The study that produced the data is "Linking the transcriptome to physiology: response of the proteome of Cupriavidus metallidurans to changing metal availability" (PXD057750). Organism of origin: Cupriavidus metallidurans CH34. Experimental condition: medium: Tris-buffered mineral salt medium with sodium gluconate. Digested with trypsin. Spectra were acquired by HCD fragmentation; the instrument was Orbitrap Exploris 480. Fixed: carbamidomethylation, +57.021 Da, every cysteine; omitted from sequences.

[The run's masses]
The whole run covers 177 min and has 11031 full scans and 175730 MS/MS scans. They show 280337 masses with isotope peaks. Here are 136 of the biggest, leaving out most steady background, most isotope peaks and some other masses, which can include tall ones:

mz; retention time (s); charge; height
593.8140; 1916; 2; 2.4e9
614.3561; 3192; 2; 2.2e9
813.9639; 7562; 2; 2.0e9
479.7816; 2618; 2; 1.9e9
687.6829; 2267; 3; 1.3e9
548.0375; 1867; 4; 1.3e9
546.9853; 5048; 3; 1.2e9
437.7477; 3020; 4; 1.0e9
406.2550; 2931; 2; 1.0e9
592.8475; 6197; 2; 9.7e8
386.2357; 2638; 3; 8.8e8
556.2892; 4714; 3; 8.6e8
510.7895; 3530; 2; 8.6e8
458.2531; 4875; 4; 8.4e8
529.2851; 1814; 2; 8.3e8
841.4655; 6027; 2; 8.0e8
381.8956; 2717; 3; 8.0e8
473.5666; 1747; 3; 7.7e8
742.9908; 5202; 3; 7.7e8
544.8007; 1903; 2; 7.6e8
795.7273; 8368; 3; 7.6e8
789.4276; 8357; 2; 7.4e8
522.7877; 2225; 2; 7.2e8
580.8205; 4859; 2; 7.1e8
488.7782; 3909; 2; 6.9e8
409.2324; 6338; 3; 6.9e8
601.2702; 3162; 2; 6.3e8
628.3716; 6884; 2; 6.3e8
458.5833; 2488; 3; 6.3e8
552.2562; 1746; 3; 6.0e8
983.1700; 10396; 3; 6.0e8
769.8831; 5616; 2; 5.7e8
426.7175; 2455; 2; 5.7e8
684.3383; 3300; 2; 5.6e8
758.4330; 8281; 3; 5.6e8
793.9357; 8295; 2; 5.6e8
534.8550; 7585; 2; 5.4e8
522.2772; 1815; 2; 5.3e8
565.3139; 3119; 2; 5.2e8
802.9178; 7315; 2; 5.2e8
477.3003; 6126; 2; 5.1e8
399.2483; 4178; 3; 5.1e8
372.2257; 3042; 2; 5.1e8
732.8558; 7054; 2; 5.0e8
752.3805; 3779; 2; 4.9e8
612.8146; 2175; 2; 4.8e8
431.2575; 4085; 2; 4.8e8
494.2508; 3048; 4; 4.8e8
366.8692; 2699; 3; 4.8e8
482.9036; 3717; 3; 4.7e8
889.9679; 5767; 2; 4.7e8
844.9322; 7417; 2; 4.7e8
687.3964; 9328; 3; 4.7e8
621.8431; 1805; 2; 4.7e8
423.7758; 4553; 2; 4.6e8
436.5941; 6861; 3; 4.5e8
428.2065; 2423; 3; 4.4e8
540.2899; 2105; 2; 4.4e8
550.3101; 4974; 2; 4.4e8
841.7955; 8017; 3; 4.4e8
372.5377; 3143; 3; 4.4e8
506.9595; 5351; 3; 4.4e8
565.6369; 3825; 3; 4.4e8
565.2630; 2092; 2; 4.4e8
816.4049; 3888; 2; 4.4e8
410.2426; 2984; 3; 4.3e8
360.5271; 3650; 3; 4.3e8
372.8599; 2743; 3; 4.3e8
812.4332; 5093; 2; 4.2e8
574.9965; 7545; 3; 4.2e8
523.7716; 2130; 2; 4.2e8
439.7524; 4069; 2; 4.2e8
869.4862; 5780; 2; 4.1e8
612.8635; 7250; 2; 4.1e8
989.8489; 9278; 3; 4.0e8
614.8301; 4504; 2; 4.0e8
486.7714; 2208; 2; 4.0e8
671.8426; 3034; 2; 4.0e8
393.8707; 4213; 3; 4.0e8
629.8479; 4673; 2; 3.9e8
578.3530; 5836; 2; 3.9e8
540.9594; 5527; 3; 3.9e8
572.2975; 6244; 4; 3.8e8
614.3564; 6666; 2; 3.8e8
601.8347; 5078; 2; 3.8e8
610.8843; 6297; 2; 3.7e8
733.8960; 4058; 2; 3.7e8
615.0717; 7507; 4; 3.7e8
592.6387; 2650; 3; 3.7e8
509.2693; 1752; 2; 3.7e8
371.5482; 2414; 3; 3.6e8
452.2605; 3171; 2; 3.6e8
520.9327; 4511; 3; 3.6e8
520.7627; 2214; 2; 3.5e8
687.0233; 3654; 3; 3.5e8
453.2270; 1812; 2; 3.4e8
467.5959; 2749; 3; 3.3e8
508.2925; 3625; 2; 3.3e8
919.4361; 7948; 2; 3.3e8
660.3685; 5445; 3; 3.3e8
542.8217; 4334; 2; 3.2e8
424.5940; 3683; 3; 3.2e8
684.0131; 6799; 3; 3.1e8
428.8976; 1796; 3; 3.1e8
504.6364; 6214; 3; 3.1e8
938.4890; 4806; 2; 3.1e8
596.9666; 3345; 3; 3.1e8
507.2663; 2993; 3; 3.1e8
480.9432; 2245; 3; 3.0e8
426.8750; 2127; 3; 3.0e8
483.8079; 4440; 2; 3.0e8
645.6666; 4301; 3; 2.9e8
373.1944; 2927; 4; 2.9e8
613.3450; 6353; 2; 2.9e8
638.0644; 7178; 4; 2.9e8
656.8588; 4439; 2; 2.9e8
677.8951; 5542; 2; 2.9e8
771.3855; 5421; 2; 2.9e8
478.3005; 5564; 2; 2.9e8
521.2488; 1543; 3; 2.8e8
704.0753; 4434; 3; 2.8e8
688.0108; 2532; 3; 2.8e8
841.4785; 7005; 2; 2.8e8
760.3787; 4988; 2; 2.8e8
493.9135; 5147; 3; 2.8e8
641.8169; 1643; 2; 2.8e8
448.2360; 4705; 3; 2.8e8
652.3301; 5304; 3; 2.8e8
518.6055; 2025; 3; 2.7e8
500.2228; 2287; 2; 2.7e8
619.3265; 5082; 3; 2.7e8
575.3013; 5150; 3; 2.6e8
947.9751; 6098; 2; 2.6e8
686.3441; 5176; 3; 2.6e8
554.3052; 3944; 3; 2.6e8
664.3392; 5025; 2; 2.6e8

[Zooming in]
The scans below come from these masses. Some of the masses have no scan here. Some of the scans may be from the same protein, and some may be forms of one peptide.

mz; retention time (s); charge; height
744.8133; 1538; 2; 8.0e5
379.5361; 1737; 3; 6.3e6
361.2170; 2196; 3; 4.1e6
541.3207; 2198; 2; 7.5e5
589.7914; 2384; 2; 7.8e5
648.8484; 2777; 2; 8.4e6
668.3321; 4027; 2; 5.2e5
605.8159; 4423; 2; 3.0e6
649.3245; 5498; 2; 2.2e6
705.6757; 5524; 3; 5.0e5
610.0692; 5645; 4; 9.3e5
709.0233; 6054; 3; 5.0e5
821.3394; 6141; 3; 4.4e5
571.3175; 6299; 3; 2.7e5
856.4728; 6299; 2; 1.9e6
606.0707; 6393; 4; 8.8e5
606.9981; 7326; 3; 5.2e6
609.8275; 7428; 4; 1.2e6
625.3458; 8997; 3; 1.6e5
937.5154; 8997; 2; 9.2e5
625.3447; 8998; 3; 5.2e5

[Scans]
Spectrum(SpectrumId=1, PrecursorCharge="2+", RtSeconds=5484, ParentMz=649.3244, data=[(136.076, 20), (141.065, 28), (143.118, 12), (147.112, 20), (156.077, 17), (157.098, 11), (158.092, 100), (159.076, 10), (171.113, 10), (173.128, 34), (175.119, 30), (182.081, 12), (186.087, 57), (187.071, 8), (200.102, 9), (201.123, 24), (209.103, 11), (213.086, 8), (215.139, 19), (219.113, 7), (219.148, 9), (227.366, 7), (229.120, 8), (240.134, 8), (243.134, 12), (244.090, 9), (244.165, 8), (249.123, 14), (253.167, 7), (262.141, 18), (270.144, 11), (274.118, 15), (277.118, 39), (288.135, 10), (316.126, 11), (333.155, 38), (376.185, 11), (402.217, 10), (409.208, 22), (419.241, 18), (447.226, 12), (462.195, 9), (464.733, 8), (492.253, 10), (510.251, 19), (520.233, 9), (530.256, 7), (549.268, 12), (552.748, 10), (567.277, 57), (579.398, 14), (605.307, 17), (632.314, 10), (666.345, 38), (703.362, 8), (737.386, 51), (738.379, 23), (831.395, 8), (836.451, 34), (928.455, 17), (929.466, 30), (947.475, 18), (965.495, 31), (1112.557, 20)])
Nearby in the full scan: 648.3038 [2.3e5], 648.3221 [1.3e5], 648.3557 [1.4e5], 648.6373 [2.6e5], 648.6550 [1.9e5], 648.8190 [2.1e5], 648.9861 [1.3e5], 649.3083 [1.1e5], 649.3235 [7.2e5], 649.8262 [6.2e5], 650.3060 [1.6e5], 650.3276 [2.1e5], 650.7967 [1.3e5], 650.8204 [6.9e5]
Best match: NAFEVAVGTFDK (0.99)
What each peak is:
mz,ion
141.065,internal-GT-H2O
143.118,internal-VA-CO
147.112,y1
157.098,internal-VG
158.092,a2
159.076,internal-GT
171.113,internal-VA
186.087,b2
201.123,internal-EV-CO
219.113,internal-AF
229.120,internal-EV
249.123,internal-TF
262.141,y2
277.118,internal-FE
316.126,b3-NH3
333.155,b3
376.185,internal-FEV
409.208,y3
447.226,internal-AFEV
462.195,b4
492.253,y4-H2O
510.251,y4
549.268,y5-H2O
567.277,y5
632.314,b6
666.345,y6
737.386,y7
836.451,y8
947.475,y9-H2O
965.495,y9
1112.557,y10

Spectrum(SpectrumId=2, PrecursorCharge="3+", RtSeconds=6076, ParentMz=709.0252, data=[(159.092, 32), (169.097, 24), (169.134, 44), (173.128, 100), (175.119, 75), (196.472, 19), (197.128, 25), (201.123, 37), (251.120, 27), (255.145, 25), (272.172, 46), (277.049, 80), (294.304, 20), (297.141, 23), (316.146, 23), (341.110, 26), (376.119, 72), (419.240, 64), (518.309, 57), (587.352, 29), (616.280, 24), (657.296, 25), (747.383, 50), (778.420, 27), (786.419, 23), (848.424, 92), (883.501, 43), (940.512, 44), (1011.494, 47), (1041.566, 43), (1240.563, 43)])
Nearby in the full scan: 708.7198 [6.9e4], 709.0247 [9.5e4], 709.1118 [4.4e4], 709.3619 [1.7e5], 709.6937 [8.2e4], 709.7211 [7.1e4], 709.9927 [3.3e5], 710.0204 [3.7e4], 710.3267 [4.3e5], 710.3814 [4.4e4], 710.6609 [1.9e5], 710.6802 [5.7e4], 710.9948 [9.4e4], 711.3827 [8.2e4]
Best match: SIDEEPVWQTGPAQAIVER (0.90)
What each peak is:
mz,ion
159.092,imm W
173.128,a2
175.119,y1
201.123,b2
316.146,b3
587.352,y5
883.501,y8
940.512,y9
1041.566,y10

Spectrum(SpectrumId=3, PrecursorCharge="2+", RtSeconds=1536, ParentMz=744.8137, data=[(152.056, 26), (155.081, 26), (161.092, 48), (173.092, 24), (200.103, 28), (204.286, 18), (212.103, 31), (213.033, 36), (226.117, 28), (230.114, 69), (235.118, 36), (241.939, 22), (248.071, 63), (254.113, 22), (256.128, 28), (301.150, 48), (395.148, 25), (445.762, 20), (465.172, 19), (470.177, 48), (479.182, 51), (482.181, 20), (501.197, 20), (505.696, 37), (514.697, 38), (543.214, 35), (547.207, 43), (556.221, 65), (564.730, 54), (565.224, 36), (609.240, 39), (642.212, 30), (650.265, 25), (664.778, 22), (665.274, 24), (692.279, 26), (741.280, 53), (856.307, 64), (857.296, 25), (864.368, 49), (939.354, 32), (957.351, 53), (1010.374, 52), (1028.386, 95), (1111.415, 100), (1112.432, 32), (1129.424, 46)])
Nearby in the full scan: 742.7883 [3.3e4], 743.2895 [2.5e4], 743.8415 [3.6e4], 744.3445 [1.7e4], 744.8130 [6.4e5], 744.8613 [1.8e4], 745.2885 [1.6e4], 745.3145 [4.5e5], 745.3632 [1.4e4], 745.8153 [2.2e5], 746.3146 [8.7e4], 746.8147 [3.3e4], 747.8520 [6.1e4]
Best match: SCPHCVDTATQAAA (0.99)
What each peak is:
mz,ion
155.081,internal-TA-H2O
161.092,y2
173.092,internal-TA
200.103,internal-QA
212.103,internal-TQ-H2O
230.114,internal-TQ
235.118,internal-PH
248.071,b2
301.150,internal-ATQ
395.148,internal-CPH
470.177,b8-H2O++
479.182,b8++
482.181,b4
505.696,b9-H2O++
514.697,b9++
556.221,b10-H2O++
565.224,b10++
609.240,internal-PHCVD
642.212,b5
664.778,b12++
665.274,b12++ isotope
692.279,y13-H2O++
741.280,b6
856.307,b7
939.354,b8-H2O
957.351,b8
1010.374,b9-H2O
1028.386,b9
1111.415,b10-H2O
1129.424,b10

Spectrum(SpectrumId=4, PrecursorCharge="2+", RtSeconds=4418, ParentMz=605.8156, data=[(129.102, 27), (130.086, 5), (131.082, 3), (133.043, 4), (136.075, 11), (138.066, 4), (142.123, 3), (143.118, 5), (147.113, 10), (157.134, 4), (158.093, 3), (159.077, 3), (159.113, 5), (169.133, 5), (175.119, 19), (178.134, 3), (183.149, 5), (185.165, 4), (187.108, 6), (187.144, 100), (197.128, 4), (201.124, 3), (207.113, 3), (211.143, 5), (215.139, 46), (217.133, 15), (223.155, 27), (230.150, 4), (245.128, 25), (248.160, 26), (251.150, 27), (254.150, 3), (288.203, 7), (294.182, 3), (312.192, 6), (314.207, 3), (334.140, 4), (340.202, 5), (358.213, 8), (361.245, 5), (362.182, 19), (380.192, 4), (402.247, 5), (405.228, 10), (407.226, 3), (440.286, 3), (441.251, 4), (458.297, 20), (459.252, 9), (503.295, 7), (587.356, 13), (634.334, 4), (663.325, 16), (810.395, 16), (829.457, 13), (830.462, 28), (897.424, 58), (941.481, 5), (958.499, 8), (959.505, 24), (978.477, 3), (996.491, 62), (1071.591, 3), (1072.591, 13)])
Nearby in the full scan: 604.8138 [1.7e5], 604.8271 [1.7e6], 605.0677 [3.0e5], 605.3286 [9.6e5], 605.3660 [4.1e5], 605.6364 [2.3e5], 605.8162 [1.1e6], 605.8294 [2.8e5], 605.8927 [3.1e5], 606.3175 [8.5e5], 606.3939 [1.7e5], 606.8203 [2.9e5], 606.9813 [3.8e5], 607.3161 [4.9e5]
Best match: TIVSFCTGGIR (0.99)
What each peak is:
mz,ion
131.082,internal-TG-CO
133.043,imm C(cam)
158.093,y1-NH3
159.077,internal-TG
159.113,internal-VS-CO
175.119,y1
187.108,internal-VS
187.144,a2
197.128,b2-H2O
215.139,b2
288.203,y2
314.207,b3
402.247,y4
503.295,y5
663.325,y6
810.395,y7
897.424,y8
978.477,y9-H2O
996.491,y9

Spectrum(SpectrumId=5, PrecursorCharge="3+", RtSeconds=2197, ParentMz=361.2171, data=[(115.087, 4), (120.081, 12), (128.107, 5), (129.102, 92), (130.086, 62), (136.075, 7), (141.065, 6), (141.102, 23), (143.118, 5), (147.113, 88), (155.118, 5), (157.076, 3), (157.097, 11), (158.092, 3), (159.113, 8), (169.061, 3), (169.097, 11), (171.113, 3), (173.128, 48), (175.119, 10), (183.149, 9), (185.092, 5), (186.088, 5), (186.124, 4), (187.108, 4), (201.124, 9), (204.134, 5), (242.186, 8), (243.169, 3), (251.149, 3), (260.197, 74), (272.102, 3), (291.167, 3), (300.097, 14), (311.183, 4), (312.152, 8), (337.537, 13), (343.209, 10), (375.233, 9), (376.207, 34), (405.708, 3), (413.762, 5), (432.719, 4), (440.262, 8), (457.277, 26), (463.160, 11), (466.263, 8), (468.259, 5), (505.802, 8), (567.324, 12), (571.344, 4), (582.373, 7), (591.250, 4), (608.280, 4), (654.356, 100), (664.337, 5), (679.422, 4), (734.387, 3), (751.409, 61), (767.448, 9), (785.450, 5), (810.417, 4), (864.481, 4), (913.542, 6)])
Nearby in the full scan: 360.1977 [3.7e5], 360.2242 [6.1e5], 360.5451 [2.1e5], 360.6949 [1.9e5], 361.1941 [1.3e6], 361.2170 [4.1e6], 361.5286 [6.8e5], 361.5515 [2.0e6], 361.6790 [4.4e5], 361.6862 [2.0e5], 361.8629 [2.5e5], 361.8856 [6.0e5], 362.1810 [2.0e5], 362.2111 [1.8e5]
Best match: APSVRPVDLK (0.99)
What each peak is:
mz,ion
129.102,y1-H2O
130.086,y1-NH3
141.102,a2
147.113,y1
169.097,b2
242.186,y2-H2O
243.169,y2-NH3
260.197,y2
312.152,internal-PVD
337.537,y9+++
343.209,internal-SVR
413.762,y7++
440.262,internal-PSVR
457.277,y8++
468.259,internal-RPVD
505.802,y9++
571.344,y5
913.542,y8

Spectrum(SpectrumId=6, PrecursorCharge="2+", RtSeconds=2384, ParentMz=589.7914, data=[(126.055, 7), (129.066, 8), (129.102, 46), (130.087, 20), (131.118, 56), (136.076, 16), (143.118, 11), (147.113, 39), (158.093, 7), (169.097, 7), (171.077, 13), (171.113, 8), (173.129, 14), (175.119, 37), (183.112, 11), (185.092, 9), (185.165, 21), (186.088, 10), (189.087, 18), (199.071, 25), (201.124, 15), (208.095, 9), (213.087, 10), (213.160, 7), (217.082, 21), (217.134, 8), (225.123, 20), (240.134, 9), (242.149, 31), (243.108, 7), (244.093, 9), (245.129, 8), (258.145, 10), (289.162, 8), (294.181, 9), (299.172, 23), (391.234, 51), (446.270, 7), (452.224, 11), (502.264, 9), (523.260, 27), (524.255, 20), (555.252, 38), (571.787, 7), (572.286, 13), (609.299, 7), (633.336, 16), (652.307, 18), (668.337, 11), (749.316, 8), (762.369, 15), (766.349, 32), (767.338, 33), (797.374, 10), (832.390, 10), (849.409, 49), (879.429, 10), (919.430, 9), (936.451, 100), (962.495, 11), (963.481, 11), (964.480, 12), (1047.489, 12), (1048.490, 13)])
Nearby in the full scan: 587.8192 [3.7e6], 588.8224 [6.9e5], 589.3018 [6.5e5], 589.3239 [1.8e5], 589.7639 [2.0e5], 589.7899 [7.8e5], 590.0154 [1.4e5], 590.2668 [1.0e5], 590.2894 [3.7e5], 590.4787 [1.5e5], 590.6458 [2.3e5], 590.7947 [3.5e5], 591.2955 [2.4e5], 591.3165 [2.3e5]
Best match: ESLSENQPFK (0.90)
What each peak is:
mz,ion
129.102,y1-H2O
130.087,y1-NH3
147.113,y1
189.087,a2
199.071,b2-H2O
217.082,b2
294.181,y2
391.234,y3
502.264,y4-NH3
633.336,y5
832.390,y7-NH3
849.409,y7
962.495,y8

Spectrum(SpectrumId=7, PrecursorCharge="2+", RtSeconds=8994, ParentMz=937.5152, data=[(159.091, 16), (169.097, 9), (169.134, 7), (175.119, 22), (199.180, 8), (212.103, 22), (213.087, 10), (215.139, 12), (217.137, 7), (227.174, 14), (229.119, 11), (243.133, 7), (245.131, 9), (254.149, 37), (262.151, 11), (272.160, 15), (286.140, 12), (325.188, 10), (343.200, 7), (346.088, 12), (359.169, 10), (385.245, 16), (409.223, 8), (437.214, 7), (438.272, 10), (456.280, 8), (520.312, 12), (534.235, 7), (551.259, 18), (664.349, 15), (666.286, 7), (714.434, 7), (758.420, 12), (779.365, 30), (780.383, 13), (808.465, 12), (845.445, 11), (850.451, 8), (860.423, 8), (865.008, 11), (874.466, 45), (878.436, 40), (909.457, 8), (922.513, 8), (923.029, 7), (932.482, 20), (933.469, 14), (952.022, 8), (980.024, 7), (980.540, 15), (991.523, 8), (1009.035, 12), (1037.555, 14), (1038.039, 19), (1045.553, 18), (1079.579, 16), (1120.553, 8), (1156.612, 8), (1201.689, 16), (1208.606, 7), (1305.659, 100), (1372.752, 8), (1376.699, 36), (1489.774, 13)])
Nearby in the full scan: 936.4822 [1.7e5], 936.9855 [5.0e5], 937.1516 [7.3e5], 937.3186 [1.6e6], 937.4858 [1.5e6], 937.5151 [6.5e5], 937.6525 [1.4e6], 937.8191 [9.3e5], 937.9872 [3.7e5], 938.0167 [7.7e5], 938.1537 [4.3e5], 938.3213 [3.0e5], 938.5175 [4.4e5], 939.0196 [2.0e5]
Best match: GTILLAPEGINMFLAGTR (0.90)
What each peak is:
mz,ion
175.119,y1
254.149,b3-H2O
272.160,b3
385.245,b4
909.457,y8
1079.579,y10
1208.606,y11
1305.659,y12
1376.699,y13
1489.774,y14

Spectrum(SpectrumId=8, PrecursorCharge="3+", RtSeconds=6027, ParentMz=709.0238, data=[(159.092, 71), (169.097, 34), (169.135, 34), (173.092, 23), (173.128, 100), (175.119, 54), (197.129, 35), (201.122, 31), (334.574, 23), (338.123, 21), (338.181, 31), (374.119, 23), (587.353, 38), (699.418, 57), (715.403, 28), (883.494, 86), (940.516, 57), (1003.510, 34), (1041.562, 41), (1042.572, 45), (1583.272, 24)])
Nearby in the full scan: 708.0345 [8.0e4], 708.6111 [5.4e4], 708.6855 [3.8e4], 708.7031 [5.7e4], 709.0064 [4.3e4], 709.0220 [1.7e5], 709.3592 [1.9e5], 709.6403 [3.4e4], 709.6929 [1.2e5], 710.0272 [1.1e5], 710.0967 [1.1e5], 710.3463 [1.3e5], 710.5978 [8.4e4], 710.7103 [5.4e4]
The same precursor as scan 2. The peaks in common include that scan's b2, y1, y5, y8, y9 and y10.
Best match: SIDEEPVWQTGPAQAIVER (0.90)
What each peak is:
mz,ion
159.092,imm W
169.097,internal-PA
173.128,a2
175.119,y1
197.129,internal-PV
201.122,b2
374.119,internal-DEE
587.353,y5
715.403,y6
883.494,y8
940.516,y9
1041.562,y10
1042.572,y10 isotope

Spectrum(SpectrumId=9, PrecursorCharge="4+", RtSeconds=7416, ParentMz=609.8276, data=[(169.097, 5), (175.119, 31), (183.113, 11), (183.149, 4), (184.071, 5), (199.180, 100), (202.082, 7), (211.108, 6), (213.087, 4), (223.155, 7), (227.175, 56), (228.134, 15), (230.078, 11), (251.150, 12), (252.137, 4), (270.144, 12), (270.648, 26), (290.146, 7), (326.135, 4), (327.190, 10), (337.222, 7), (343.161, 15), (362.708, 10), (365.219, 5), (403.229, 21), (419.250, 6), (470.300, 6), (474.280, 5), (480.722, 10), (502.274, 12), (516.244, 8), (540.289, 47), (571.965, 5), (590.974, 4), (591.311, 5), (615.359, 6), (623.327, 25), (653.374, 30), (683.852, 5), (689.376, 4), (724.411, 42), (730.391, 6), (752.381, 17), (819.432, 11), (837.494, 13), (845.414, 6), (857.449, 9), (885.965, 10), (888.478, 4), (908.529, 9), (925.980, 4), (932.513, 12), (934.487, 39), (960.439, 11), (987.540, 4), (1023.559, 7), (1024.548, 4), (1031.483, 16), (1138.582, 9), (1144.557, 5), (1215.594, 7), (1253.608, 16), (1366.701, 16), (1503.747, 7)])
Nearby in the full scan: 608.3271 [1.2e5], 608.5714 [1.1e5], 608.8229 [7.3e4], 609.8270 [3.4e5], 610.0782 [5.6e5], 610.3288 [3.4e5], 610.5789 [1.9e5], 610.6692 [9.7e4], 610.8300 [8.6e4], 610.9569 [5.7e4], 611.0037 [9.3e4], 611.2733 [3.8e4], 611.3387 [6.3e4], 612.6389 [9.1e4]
Best match: ILLNDPGPLHLDDDALALHLDR (0.99)
What each peak is:
mz,ion
175.119,y1
199.180,a2
202.082,internal-ND-CO
213.087,internal-DP
223.155,internal-LH-CO
227.175,b2
228.134,internal-LN
230.078,internal-ND
251.150,internal-LH
252.137,internal-PGP
270.648,y4++
290.146,y2
327.190,y5++
343.161,internal-LND
362.708,y6++
365.219,internal-PGPL
403.229,y3
419.250,y7++
502.274,internal-PGPLH
540.289,y4
571.965,y15+++
590.974,y16+++
591.311,y16+++ isotope
615.359,internal-PGPLHL
623.327,y17+++
653.374,y5
683.852,y12++
724.411,y6
752.381,y13++
837.494,y7
857.449,y15++
885.965,y16++
908.529,y8
925.980,y17-NH3++
934.487,y17++
1023.559,y9
1138.582,y10
1253.608,y11
1366.701,y12
1503.747,y13

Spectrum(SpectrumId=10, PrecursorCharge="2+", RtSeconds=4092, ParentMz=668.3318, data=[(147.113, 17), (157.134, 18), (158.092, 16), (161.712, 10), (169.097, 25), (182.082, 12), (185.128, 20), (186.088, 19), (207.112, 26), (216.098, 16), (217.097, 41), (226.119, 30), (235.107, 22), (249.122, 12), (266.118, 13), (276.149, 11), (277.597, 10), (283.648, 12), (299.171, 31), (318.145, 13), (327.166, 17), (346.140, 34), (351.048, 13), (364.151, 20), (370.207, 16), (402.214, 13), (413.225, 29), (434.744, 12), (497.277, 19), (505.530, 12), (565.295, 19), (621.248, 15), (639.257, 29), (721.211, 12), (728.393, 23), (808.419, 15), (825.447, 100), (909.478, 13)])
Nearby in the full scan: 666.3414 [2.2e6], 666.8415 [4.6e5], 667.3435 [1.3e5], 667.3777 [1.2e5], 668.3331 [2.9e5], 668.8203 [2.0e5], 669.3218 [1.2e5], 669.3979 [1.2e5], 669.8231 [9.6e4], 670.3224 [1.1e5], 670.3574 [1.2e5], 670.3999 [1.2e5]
Best match: FSEFPPAVAENK (0.90)
What each peak is:
mz,ion
147.113,y1
169.097,internal-PA
207.112,a2
217.097,b2-H2O
235.107,b2
346.140,b3-H2O
364.151,b3
413.225,y8++
565.295,internal-PPAVAE
728.393,y7
808.419,y8-NH3
825.447,y8

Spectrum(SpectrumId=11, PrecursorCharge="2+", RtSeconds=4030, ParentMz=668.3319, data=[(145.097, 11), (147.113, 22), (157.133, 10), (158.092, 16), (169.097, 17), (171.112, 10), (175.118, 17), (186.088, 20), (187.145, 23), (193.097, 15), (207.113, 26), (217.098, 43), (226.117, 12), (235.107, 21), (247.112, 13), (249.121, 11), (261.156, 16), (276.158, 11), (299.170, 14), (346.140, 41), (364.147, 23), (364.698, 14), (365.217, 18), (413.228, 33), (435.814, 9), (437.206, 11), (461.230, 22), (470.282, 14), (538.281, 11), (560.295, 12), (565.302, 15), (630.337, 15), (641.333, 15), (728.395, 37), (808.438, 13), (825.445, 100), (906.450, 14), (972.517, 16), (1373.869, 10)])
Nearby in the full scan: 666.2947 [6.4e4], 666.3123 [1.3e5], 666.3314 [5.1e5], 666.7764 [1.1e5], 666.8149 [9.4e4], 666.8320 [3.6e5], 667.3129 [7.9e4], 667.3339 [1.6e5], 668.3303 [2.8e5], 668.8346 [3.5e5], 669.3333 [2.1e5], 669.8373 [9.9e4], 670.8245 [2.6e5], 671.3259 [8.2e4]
The same precursor as scan 10. Recurring here: that scan's b2, b3, y1, y7, y8 and y8++.
Best match: FSEFPPAVAENK (0.99)
What each peak is:
mz,ion
147.113,y1
169.097,internal-PA
171.112,internal-AV
207.113,a2
217.098,b2-H2O
235.107,b2
261.156,y2
346.140,b3-H2O
364.147,b3
364.698,y7++
365.217,internal-PPAV
413.228,y8++
461.230,y4
560.295,y5
728.395,y7
825.445,y8
972.517,y9

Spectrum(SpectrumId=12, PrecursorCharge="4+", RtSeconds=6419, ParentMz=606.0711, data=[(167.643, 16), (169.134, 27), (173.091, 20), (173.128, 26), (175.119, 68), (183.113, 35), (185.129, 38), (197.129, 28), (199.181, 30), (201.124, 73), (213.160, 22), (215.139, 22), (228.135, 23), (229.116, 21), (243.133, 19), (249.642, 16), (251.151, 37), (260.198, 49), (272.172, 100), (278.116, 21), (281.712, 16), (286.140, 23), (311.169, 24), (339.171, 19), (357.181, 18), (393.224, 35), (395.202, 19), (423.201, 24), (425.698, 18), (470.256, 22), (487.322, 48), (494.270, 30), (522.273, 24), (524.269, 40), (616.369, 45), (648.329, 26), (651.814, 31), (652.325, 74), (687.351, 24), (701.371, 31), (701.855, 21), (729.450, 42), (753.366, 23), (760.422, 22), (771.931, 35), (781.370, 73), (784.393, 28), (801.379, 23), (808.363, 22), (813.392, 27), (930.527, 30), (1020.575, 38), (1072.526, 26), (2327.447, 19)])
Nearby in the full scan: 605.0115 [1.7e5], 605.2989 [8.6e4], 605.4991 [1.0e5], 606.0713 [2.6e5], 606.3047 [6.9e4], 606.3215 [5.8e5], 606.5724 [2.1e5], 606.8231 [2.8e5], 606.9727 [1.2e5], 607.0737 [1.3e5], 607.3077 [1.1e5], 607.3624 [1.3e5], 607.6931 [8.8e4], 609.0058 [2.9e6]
Best match: AAIHMQEVGIDHVYQLEGGILK (0.90)
What each peak is:
mz,ion
228.135,internal-GGI
260.198,y2
286.140,internal-EVG
393.224,b4
423.201,internal-GIDH
487.322,y5
524.269,b5
616.369,y6
651.814,b12++
652.325,b6
729.450,y7
781.370,b7
1020.575,y9
1072.526,b20-H2O++

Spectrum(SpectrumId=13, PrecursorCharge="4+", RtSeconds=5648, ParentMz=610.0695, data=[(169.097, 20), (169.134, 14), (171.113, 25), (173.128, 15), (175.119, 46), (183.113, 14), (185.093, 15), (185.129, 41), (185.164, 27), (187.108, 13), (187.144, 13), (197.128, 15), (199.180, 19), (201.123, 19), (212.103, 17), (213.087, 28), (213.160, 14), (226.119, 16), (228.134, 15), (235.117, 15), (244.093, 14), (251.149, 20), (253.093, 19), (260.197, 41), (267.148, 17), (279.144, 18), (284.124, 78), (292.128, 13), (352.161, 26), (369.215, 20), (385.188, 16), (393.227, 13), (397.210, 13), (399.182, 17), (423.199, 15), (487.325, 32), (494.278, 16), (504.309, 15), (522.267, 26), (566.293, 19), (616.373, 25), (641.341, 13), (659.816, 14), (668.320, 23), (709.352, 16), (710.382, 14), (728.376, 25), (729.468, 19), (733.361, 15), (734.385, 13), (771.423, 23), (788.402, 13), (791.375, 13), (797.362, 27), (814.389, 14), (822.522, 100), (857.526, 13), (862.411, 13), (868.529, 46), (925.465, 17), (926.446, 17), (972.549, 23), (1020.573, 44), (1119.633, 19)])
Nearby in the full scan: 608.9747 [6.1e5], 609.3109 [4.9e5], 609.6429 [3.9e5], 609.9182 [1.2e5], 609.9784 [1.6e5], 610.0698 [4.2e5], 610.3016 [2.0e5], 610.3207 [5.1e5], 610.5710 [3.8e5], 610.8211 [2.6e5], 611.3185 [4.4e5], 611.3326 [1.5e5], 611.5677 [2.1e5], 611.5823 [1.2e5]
Against scan 12, the neutral mass is about 15.99 Da heavier. The peaks in common include that scan's b4, y2, y5, y6 and y9. Shifted by that mass, divided by the ion's charge: that scan's b6 to 668.320, b7 to 797.362, b12++ to 659.816.
Best match: AAIHM(ox)QEVGIDHVYQLEGGILK (0.99)
What each peak is:
mz,ion
187.144,y3++
228.134,internal-GGI
244.093,internal-EGG
260.197,y2
352.161,internal-DHV
393.227,b4
399.182,b7++
423.199,internal-GIDH
487.325,y5
616.373,y6
659.816,b12++
668.320,b6
709.352,b13++
733.361,b7-CH4SO
771.423,y14++
797.362,b7
1020.573,y9
1119.633,y10

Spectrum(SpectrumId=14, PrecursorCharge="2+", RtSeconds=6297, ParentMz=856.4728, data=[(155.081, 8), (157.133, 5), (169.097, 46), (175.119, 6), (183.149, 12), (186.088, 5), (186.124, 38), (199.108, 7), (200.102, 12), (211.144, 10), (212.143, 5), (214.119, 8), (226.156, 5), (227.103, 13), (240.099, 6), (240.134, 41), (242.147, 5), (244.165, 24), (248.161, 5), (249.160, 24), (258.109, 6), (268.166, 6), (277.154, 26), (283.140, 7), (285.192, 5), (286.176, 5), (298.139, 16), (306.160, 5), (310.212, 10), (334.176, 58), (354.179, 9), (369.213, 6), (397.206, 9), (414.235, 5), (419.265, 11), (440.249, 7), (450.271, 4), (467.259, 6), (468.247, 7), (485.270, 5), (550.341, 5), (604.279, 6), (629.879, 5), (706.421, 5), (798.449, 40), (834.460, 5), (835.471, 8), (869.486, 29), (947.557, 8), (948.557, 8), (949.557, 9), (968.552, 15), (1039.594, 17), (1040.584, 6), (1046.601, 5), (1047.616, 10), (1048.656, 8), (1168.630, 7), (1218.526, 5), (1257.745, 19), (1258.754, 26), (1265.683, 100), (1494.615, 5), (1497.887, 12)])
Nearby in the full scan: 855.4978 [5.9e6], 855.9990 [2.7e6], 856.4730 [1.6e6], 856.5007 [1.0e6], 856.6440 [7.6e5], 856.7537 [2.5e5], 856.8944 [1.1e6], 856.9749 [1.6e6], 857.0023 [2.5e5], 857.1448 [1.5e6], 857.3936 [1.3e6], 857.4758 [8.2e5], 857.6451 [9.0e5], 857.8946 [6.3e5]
Best match: YLGLPEAVAPVASATPR (0.99)
What each peak is:
mz,ion
175.119,y1
249.160,a2
268.166,internal-GLP
277.154,b2
298.139,internal-PEA
334.176,b3
397.206,internal-GLPE
468.247,internal-PEAVA
798.449,y8
869.486,y9
968.552,y10
1039.594,y11
1168.630,y12
1265.683,y13

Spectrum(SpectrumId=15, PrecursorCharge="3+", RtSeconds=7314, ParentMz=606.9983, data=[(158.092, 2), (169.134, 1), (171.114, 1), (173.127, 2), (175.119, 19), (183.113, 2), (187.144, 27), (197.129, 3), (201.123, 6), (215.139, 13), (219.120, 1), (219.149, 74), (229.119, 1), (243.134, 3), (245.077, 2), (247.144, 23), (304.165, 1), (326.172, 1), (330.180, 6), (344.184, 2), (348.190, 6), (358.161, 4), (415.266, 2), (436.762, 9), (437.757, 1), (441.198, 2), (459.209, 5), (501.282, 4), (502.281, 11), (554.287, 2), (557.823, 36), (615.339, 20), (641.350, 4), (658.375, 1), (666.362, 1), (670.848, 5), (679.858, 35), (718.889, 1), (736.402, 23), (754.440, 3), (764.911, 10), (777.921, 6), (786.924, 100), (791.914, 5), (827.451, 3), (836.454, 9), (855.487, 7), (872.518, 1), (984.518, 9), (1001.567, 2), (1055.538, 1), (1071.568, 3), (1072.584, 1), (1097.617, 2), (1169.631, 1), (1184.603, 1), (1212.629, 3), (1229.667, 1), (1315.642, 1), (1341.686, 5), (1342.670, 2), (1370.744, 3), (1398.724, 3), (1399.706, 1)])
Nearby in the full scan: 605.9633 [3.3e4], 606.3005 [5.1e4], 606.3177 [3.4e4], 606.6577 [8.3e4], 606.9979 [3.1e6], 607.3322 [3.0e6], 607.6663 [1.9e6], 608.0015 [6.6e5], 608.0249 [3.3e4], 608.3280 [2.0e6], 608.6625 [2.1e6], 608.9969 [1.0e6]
Best match: FVTLEDIETLRPVMR (0.99)
What each peak is:
mz,ion
158.092,y1-NH3
169.134,internal-PV-CO
173.127,internal-VT-CO
175.119,y1
183.113,internal-VT-H2O
187.144,internal-TL-CO
197.129,internal-PV
201.123,internal-VT
215.139,internal-TL
219.149,a2
229.119,internal-DI
243.134,y4-NH3++
245.077,internal-ED
247.144,b2
326.172,internal-TLE-H2O
330.180,b3-H2O
344.184,internal-TLE
348.190,b3
358.161,internal-LED
436.762,y7++
459.209,internal-TLED
501.282,y8++
502.281,y4
557.823,y9++
615.339,y10++
641.350,y5-NH3
658.375,y5
670.848,y11-H2O++
679.858,y11++
736.402,y12++
754.440,y6-NH3
777.921,y13-H2O++
786.924,y13++
827.451,y14-H2O++
836.454,y14++
855.487,y7-NH3
872.518,y7
984.518,y8-NH3
1001.567,y8
1097.617,y9-NH3
1212.629,y10-NH3
1229.667,y10
1341.686,y11-NH3

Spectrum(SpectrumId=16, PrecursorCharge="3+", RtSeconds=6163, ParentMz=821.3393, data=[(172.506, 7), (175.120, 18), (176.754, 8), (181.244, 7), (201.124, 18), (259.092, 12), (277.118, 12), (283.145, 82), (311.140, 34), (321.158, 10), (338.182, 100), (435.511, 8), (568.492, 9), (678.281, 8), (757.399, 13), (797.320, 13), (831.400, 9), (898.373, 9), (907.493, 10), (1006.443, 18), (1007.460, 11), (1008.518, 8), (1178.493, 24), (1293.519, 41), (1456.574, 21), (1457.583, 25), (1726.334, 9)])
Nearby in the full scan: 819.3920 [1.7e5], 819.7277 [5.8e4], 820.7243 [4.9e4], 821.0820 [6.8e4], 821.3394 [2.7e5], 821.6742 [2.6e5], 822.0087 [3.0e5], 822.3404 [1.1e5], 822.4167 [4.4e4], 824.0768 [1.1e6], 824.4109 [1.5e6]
Best match: YFEEVGGSHYN(deam)GDCFVFDYR (0.90)
What each peak is:
mz,ion
175.120,y1
259.092,internal-EE
277.118,internal-FE
283.145,a2
311.140,b2
321.158,y2-NH3
338.182,y2
797.320,y12++
1006.443,b9
1178.493,y9
1293.519,y10
1456.574,b13
1457.583,b13 isotope

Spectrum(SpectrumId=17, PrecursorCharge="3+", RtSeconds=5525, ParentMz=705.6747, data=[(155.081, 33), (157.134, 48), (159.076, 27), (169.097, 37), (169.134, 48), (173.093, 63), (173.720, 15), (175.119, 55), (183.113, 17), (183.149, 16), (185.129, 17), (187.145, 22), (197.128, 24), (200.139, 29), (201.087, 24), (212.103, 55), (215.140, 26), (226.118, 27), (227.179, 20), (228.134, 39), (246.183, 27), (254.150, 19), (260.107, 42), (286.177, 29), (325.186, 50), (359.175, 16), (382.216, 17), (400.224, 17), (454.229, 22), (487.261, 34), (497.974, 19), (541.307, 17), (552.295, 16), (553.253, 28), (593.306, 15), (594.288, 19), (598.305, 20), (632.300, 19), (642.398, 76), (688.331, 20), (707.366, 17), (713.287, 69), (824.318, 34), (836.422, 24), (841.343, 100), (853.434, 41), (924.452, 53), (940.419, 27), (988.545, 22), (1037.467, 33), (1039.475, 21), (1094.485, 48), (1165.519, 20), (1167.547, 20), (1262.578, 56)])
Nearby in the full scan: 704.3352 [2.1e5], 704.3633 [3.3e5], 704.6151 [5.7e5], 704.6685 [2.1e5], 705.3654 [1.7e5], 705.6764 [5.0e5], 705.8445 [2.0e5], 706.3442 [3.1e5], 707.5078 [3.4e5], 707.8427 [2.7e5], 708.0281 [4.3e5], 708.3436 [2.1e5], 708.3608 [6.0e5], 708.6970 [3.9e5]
Best match: TALNPNLEPAGPVQCFACR (0.99)
What each peak is:
mz,ion
155.081,b2-H2O
157.134,internal-AL-CO
169.097,internal-PA
169.134,internal-PV-CO
173.093,b2
175.119,y1
185.129,internal-AL
197.128,internal-PV
200.139,internal-LN-CO
212.103,internal-NP
226.118,internal-PAG
228.134,internal-LN
254.150,internal-GPV
286.177,b3
325.186,internal-LNP
382.216,b4-H2O
400.224,b4
454.229,internal-PNLE
553.253,y4
593.306,b6-H2O
594.288,b6-NH3
707.366,b7-NH3
713.287,y5
824.318,y6-NH3
836.422,b8-NH3
841.343,y6
853.434,b8
940.419,y7
1037.467,y8
1094.485,y9
1165.519,y10
1262.578,y11

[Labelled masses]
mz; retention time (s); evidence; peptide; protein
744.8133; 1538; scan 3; SCPHCVDTATQAAA; trhO
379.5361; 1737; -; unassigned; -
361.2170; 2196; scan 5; APSVRPVDLK; trhO
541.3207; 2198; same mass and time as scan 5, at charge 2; APSVRPVDLK; trhO
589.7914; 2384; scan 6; ESLSENQPFK; trhO
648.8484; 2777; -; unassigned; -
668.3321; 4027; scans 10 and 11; FSEFPPAVAENK; trhO
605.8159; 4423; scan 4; TIVSFCTGGIR; trhO
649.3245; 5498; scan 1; NAFEVAVGTFDK; trhO
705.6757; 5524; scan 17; TALNPNLEPAGPVQCFACR; trhO
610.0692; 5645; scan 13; AAIHM(ox)QEVGIDHVYQLEGGILK; trhO
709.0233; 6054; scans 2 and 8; SIDEEPVWQTGPAQAIVER; Regulatory protein, TetR family (Q1LR00)
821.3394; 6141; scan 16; YFEEVGGSHYN(deam)GDCFVFDYR; trhO
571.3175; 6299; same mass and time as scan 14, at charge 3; YLGLPEAVAPVASATPR; Regulatory protein, TetR family (Q1LR00)
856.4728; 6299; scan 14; YLGLPEAVAPVASATPR; Regulatory protein, TetR family (Q1LR00)
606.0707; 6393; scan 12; AAIHMQEVGIDHVYQLEGGILK; trhO
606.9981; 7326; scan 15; FVTLEDIETLRPVMR; trhO
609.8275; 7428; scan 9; ILLNDPGPLHLDDDALALHLDR; Regulatory protein, TetR family (Q1LR00)
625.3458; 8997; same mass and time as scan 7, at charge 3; GTILLAPEGINMFLAGTR; trhO
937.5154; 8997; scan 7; GTILLAPEGINMFLAGTR; trhO
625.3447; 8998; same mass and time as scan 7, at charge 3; GTILLAPEGINMFLAGTR; trhO

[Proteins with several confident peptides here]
- Scans 1, 3, 4, 5, 6, 7, 10, 11, 12, 13, 15, 16 and 17: 11 peptides of tRNA uridine(34) hydroxylase (trhO, Q1LQD7). These scans cover residues 11-25, 35-52, 75-84, 109-118, 139-150, 159-170, 177-187, 191-251 and 269-282 of its 282 residues.
- Scans 2, 8, 9 and 14: 3 peptides of Regulatory protein, TetR family (Rmet_0540, Q1LR00). These scans cover residues 105-123, 201-222 and 227-243 of its 247 residues.